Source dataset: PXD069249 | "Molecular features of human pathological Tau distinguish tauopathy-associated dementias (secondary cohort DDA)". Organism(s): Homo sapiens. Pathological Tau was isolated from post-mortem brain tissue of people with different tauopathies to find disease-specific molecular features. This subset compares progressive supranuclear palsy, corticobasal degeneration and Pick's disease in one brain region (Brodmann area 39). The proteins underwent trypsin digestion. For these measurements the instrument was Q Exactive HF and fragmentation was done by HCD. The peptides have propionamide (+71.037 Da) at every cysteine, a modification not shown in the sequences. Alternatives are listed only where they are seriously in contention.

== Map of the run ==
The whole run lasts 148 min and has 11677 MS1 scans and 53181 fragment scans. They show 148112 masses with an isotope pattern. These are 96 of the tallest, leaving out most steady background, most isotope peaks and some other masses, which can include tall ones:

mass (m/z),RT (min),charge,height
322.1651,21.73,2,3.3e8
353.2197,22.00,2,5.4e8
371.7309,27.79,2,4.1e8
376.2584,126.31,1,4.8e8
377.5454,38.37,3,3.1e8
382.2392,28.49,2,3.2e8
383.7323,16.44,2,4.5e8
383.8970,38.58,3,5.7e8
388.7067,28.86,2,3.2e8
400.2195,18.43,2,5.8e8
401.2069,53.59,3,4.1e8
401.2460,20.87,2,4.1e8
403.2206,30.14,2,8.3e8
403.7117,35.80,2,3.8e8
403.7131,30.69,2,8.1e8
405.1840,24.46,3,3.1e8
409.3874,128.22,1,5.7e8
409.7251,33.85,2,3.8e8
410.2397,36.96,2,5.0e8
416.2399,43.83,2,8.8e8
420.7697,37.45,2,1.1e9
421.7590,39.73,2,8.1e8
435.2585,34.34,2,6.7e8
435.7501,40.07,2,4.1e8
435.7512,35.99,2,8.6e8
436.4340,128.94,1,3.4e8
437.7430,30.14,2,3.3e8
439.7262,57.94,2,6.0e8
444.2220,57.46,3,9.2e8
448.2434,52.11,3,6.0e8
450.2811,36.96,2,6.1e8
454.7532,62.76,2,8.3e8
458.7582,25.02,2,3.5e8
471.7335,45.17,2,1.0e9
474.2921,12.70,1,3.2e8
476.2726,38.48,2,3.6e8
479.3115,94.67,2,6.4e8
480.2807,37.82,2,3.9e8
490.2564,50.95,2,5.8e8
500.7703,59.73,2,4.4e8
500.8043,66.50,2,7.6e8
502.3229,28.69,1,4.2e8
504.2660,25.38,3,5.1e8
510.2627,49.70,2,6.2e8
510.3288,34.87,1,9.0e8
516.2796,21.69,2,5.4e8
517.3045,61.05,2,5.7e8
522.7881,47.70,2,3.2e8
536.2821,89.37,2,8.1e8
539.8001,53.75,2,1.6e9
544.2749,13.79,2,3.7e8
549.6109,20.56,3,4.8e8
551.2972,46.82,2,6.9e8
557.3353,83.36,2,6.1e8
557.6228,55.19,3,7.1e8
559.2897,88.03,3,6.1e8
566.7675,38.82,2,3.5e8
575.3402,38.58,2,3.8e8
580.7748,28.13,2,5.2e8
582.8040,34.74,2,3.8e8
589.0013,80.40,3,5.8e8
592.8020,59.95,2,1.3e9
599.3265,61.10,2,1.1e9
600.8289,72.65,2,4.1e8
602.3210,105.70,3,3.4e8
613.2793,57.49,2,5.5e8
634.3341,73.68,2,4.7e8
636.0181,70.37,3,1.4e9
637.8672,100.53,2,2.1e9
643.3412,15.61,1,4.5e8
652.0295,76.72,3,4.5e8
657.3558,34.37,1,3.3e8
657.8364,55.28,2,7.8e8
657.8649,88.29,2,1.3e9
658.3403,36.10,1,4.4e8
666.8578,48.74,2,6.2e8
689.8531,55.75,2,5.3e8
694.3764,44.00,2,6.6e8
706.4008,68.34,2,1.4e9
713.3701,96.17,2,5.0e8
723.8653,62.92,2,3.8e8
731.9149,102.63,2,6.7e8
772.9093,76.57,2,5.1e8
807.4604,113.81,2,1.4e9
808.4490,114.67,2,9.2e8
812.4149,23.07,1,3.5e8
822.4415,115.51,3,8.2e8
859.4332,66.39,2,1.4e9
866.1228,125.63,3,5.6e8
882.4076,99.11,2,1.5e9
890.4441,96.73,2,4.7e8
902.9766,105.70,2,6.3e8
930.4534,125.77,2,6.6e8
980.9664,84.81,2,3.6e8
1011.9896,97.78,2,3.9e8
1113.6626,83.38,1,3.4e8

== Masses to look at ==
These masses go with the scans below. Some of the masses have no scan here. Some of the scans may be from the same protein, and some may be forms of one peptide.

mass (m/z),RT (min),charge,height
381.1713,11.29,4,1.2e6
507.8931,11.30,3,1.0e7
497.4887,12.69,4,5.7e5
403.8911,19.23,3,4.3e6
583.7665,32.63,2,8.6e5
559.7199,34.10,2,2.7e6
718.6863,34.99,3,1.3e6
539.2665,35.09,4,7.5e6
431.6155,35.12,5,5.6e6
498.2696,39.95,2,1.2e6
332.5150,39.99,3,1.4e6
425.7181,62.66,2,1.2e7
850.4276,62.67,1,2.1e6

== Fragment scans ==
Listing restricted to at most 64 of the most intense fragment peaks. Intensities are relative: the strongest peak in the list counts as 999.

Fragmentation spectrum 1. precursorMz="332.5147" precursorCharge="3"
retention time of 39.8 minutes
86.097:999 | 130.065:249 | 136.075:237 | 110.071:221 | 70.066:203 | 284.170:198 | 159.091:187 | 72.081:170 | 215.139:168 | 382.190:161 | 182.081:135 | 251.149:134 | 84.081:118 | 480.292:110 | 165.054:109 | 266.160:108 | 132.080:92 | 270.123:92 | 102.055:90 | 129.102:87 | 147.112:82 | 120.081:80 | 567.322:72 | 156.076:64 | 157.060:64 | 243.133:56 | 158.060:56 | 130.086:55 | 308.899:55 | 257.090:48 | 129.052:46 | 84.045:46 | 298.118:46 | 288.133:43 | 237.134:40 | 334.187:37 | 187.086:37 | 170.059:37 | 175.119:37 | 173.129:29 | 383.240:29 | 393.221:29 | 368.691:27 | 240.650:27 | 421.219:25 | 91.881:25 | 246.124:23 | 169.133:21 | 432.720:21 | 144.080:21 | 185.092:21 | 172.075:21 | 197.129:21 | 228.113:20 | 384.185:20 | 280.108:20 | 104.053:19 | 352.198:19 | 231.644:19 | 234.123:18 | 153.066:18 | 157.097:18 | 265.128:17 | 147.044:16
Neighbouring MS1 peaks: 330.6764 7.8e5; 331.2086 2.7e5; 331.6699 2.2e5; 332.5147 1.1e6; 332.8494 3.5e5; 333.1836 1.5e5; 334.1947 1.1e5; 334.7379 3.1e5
Top hit: LEWSPVHK, firm, 99%
Ion assignments: 147.112 is y1, 284.170 is y2, 383.240 is y3, 480.292 is y4, 240.650 is y4(2+), 567.322 is y5, 243.133 is b2, 129.102 is y1-H2O, 130.086 is y1-NH3, 266.160 is y2-H2O, 368.691 is y6-NH3(2+), 432.720 is y7-H2O(2+), 215.139 is a2, 157.097 is internal-SP-CO, 169.133 is internal-PV-CO, 185.092 is internal-SP, 197.129 is internal-PV, 237.134 is internal-VH, 334.187 is internal-PVH, 421.219 is internal-SPVH, 70.066 is imm. P, 72.081 is imm. V, 84.045 is imm. E-H2O, 84.081 is imm. K-NH3, 86.097 is imm. L/I, 102.055 is imm. E, 110.071 is imm. H, 159.091 is imm. W

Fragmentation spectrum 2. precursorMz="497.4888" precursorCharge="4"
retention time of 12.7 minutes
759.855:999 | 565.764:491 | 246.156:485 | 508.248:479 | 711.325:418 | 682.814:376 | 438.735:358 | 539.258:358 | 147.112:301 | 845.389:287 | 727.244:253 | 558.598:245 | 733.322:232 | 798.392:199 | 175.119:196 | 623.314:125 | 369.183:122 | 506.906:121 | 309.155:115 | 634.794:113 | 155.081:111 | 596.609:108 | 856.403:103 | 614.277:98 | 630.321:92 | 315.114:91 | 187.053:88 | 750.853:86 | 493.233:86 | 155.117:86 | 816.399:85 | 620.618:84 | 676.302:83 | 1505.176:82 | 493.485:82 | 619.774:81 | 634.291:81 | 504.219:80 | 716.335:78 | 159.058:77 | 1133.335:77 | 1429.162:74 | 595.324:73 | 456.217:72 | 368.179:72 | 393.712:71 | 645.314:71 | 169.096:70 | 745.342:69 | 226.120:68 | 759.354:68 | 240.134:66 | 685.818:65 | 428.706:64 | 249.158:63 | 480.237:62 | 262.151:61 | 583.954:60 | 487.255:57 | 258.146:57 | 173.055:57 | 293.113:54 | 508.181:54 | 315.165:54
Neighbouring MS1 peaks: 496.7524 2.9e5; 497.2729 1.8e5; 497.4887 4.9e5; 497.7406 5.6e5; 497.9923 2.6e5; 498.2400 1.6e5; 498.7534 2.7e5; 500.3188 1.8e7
Top hit: KADGPPGPHDGGDRPSAEAR, firm, 99%
Ion assignments: 175.119 is y1, 246.156 is y2, 630.321 is y6, 393.712 is y7(2+), 508.248 is y10(2+), 565.764 is y11(2+), 634.291 is y12(2+), 682.814 is y13(2+), 711.325 is y14(2+), 759.855 is y15(2+), 506.906 is y15(3+), 539.258 is y16(3+), 596.609 is y18(3+), 315.165 is b3, 623.314 is b7, 750.853 is y15-H2O(2+), 226.120 is b5-H2O(2+), 493.233 is prec-NH3(4+), 155.081 is internal-GP, 173.055 is internal-DG, 309.155 is internal-GPPG, 456.217 is internal-DRPS, 504.219 is internal-PGPHD, 493.485 is prec-NH3(4+) iso1, 634.794 is y12(2+) iso1

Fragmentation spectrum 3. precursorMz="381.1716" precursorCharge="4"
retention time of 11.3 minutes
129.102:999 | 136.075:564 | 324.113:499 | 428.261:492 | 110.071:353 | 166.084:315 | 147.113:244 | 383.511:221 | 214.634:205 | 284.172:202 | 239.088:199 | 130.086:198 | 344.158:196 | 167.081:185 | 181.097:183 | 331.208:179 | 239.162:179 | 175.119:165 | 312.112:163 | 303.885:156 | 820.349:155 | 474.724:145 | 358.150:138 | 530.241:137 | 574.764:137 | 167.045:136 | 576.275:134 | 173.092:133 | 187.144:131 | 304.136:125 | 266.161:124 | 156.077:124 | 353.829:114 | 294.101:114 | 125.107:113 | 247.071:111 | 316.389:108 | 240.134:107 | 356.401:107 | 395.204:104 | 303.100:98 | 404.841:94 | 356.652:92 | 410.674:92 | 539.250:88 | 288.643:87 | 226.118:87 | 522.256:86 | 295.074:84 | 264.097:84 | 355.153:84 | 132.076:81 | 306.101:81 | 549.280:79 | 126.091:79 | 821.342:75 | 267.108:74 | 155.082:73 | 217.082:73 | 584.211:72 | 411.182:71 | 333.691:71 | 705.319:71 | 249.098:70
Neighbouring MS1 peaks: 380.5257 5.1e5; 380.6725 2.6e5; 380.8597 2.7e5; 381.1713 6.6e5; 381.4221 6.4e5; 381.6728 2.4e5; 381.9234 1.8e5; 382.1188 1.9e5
Top hit: NQMAEKDEYEHK, firm, 99%
Ion assignments: 147.113 is y1, 284.172 is y2, 576.275 is y4, 288.643 is y4(2+), 705.319 is y5, 820.349 is y6, 410.674 is y6(2+), 474.724 is y7(2+), 539.250 is y8(2+), 574.764 is y9(2+), 383.511 is y9(3+), 129.102 is y1-H2O, 130.086 is y1-NH3, 266.161 is y2-H2O, 395.204 is y3-H2O, 344.158 is y5-H2O(2+), 530.241 is y8-H2O(2+), 110.071 is imm. H, 136.075 is imm. Y

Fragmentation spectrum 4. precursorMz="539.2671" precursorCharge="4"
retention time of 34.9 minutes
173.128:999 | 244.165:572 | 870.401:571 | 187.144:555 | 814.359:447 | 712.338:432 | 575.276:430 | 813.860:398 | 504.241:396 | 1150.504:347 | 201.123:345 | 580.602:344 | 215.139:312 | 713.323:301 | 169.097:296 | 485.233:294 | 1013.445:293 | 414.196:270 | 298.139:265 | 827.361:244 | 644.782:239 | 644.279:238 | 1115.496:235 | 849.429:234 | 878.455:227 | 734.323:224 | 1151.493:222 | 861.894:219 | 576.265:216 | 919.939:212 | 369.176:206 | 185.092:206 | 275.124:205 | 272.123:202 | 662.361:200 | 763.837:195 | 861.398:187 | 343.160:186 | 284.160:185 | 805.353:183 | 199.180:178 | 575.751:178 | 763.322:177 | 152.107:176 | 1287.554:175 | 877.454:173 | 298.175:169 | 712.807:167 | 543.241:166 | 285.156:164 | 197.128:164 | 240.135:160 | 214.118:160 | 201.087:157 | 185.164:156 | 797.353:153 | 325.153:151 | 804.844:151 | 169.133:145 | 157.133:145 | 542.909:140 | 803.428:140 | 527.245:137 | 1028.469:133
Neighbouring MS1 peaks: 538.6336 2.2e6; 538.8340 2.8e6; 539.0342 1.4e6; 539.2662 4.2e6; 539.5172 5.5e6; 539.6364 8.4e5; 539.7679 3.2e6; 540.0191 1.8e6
Top hit: LTTVLTTHHHWDHAGGNEK, firm, 99%
Ion assignments: 504.241 is y5, 575.276 is y6, 712.338 is y7, 827.361 is y8, 1013.445 is y9, 1150.504 is y10, 575.751 is y10(2+), 1287.554 is y11, 644.279 is y11(2+), 712.807 is y12(2+), 813.860 is y14(2+), 542.909 is y14(3+), 870.401 is y15(2+), 580.602 is y15(3+), 919.939 is y16(2+), 215.139 is b2, 804.844 is y14-H2O(2+), 805.353 is y14-NH3(2+), 861.398 is y15-H2O(2+), 861.894 is y15-NH3(2+), 197.128 is b2-H2O, 298.175 is b3-H2O, 187.144 is a2, 173.128 is internal-TV-CO, 201.123 is internal-TV, 275.124 is internal-HH, 543.241 is y14(3+) iso1, 644.782 is y11(2+) iso1, 814.359 is y14(2+) iso1

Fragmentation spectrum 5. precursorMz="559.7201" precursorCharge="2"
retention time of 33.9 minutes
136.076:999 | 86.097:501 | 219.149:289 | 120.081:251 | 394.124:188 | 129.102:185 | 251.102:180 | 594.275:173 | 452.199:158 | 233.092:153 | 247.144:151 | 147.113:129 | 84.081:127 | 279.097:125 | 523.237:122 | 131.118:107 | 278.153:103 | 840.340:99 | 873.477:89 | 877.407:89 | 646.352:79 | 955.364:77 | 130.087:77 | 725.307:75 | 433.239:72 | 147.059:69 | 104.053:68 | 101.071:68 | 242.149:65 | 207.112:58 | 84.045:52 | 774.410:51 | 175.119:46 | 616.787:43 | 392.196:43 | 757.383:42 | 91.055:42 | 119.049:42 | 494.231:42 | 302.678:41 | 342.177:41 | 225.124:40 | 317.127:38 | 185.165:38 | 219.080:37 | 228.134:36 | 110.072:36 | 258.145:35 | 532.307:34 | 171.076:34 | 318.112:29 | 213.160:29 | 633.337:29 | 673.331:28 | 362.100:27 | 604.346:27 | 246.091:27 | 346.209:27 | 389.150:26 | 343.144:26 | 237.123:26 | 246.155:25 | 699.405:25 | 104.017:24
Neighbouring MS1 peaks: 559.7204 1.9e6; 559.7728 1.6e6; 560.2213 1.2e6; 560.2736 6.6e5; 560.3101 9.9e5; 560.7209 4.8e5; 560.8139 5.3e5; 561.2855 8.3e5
Top hit: YDDMAACMK, firm, 99%
Ion assignments: 147.113 is y1, 278.153 is y2, 452.199 is y3, 523.237 is y4, 594.275 is y5, 725.307 is y6, 840.340 is y7, 955.364 is y8, 279.097 is b2, 394.124 is b3, 129.102 is y1-H2O, 130.087 is y1-NH3, 251.102 is a2, 246.091 is internal-AC, 317.127 is internal-AAC, 318.112 is internal-DMA, 362.100 is internal-DDM, 389.150 is internal-DMAA, 84.081 is imm. K-NH3, 104.053 is imm. M, 136.076 is imm. Y
Another precursor seems to contribute: FVVQNVSAQK, charge 2, m/z 560.30; its peaks: 247.144 is b2, 346.209 is b3, 433.239 is y4, 532.307 is y5, 646.352 is y6, 774.410 is b7, 873.477 is y8

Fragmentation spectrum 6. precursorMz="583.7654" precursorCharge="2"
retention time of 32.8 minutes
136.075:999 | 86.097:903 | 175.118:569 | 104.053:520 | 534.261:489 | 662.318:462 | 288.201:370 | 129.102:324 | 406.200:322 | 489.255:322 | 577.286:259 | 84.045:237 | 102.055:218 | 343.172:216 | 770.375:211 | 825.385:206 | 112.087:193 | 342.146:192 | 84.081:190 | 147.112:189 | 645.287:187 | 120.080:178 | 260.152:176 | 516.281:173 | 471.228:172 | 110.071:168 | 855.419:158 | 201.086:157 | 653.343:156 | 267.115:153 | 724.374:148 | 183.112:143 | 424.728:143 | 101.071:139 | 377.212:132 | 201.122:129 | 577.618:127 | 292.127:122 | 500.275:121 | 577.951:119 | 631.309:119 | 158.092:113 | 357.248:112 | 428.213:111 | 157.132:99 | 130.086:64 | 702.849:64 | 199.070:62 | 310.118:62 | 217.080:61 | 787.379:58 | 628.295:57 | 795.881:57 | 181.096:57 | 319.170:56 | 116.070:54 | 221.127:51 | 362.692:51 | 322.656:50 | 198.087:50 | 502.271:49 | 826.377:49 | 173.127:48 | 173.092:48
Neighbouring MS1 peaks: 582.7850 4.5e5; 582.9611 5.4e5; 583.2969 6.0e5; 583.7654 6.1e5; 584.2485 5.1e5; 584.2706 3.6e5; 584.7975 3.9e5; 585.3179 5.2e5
Top hit: [Gln->pyro-Glu]-QVMYQQSSGR, firm, 99%
Ion assignments: 175.118 is y1, 319.170 is y3, 406.200 is y4, 534.261 is y5, 662.318 is y6, 825.385 is y7, 342.146 is b3, 158.092 is y1-NH3, 645.287 is y6-NH3, 322.656 is y6-H2O(2+), 84.045 is a1, 183.112 is a2, 101.071 is imm. Q, 104.053 is imm. M, 112.087 is imm. R-NH3, 136.075 is imm. Y

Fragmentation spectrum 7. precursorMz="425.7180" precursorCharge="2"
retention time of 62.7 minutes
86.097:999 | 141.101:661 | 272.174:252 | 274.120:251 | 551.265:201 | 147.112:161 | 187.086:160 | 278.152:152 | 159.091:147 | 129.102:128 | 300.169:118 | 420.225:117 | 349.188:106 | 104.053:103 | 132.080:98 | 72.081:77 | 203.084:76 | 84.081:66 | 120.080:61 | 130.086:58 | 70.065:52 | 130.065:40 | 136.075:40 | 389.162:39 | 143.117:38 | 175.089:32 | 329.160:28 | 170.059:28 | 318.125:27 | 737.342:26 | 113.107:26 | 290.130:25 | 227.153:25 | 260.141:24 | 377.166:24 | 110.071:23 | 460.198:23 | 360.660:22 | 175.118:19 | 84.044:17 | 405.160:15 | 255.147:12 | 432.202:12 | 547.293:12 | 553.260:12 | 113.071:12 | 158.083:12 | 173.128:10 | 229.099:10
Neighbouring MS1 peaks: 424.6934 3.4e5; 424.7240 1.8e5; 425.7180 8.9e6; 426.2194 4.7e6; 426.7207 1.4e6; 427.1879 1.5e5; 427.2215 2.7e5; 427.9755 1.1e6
Top hit: LWMAAMK, firm, 99%
Ion assignments: 147.112 is y1, 278.152 is y2, 349.188 is y3, 420.225 is y4, 551.265 is y5, 737.342 is y6, 300.169 is b2, 129.102 is y1-H2O, 130.086 is y1-NH3, 260.141 is y2-H2O, 360.660 is y6-NH3(2+), 272.174 is a2, 175.089 is internal-MA-CO, 203.084 is internal-MA, 274.120 is internal-MAA, 290.130 is internal-WM-CO, 318.125 is internal-WM, 389.162 is internal-WMA, 405.160 is internal-MAAM, 460.198 is internal-WMAA, 84.081 is imm. K-NH3, 86.097 is imm. L/I, 104.053 is imm. M, 159.091 is imm. W

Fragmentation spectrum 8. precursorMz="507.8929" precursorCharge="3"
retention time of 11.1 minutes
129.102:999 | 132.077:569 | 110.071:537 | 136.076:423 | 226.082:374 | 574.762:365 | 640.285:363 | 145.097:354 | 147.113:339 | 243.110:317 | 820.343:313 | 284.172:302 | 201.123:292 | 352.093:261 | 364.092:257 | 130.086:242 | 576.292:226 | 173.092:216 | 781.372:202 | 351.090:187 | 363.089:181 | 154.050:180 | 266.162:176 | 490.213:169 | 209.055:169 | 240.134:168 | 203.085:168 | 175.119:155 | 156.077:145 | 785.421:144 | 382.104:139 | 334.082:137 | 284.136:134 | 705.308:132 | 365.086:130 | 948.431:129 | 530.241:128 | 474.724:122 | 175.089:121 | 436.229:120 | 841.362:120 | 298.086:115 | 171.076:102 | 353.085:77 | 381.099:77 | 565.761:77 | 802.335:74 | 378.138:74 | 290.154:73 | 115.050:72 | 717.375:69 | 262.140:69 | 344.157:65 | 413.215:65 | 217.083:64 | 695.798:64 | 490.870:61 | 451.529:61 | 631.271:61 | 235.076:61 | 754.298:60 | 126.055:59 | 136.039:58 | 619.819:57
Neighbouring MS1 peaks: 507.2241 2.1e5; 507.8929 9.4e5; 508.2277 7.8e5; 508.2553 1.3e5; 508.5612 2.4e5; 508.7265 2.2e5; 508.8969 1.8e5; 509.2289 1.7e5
The same neutral mass as scan 3, at another charge and at about the same time. Recurring here: that scan's y1, y2, y5, y6, y7(2+) and y9(2+).
Top hit: NQMAEKDEYEHK, firm, 99%
Ion assignments: 147.113 is y1, 284.172 is y2, 413.215 is y3, 705.308 is y5, 820.343 is y6, 948.431 is y7, 474.724 is y7(2+), 574.762 is y9(2+), 640.285 is y10(2+), 243.110 is b2, 129.102 is y1-H2O, 130.086 is y1-NH3, 266.162 is y2-H2O, 344.157 is y5-H2O(2+), 802.335 is y6-H2O, 530.241 is y8-H2O(2+), 565.761 is y9-H2O(2+), 631.271 is y10-H2O(2+), 695.798 is y11-NH3(2+), 226.082 is b2-NH3, 110.071 is imm. H, 136.076 is imm. Y

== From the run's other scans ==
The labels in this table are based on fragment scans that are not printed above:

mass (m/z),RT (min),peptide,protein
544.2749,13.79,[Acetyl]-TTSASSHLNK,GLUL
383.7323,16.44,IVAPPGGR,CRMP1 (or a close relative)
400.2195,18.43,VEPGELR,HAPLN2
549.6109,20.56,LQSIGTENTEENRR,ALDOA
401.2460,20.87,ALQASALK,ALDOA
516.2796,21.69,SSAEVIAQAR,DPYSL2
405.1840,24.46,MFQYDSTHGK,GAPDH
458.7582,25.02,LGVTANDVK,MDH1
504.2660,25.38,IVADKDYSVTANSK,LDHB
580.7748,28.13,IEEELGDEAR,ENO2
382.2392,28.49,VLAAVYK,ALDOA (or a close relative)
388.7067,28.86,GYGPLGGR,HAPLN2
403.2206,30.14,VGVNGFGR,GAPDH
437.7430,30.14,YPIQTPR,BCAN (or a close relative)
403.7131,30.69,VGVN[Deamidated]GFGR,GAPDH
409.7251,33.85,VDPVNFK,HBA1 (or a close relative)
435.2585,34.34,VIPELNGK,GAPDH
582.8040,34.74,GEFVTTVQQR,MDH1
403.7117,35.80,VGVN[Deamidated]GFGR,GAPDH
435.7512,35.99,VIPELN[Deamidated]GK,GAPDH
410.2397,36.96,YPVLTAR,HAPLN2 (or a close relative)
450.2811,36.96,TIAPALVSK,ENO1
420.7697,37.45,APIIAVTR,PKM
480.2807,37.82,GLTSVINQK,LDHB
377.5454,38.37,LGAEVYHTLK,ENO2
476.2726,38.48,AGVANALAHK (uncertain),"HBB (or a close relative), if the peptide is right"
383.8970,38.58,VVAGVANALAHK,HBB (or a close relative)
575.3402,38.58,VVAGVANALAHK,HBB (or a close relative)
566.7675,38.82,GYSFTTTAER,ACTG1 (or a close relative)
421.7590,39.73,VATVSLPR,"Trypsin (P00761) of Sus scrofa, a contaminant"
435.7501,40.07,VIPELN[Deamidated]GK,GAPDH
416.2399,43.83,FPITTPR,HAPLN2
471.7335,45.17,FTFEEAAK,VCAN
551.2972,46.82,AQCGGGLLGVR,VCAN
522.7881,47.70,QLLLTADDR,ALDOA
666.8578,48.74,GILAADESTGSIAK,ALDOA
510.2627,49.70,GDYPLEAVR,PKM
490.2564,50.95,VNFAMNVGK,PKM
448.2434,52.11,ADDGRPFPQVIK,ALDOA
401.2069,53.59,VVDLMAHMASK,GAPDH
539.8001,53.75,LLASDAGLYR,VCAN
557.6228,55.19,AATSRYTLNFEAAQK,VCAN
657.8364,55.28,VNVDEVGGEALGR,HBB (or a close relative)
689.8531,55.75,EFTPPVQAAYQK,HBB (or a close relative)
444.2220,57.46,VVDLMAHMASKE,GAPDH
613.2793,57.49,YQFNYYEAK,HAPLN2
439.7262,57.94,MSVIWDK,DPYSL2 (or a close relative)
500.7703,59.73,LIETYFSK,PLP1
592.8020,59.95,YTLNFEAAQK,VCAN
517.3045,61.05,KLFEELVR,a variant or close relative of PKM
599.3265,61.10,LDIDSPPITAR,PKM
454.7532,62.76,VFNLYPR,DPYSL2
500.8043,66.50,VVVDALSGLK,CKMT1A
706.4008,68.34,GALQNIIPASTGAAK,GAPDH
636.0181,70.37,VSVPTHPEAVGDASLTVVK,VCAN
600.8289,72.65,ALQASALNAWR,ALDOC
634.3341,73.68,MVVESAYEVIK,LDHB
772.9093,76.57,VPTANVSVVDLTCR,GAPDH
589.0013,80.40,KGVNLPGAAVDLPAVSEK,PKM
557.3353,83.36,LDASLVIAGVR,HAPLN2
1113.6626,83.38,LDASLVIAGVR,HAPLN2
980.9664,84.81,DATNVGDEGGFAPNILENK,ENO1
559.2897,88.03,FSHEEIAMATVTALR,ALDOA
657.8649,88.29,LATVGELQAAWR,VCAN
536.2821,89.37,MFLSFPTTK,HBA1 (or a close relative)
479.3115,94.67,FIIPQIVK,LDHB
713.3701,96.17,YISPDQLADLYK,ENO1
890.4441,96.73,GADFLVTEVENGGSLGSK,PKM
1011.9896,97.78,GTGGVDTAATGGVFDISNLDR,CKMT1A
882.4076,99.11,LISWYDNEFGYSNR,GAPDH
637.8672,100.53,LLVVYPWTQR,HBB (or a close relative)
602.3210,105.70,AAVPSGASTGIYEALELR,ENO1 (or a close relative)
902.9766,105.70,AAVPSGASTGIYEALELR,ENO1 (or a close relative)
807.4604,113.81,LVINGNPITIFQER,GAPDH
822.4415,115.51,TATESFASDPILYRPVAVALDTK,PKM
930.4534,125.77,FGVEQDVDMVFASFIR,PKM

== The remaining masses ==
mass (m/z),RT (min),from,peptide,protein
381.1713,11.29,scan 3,NQMAEKDEYEHK,HSPA2
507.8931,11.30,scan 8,NQMAEKDEYEHK,HSPA2
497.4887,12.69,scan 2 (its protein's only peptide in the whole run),KADGPPGPHDGGDRPSAEAR,TBC1D10B (rests on one peptide)
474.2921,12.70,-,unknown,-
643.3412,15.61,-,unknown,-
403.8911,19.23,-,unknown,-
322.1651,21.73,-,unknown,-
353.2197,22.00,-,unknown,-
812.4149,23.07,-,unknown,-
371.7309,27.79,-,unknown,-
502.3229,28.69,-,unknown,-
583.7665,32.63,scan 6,[Gln->pyro-Glu]-QVMYQQSSGR,EPDR1
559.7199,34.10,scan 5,YDDMAACMK,YWHAZ
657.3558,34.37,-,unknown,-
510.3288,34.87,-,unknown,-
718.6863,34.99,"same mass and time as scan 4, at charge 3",LTTVLTTHHHWDHAGGNEK,HAGH
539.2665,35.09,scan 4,LTTVLTTHHHWDHAGGNEK,HAGH
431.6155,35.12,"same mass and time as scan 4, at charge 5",LTTVLTTHHHWDHAGGNEK,HAGH
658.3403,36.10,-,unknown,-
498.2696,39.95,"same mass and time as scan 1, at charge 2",LEWSPVHK,ATP6V1H
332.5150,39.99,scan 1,LEWSPVHK,ATP6V1H
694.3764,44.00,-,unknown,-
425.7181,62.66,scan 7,LWMAAMK,GSTO1
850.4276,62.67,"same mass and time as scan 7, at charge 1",LWMAAMK,GSTO1
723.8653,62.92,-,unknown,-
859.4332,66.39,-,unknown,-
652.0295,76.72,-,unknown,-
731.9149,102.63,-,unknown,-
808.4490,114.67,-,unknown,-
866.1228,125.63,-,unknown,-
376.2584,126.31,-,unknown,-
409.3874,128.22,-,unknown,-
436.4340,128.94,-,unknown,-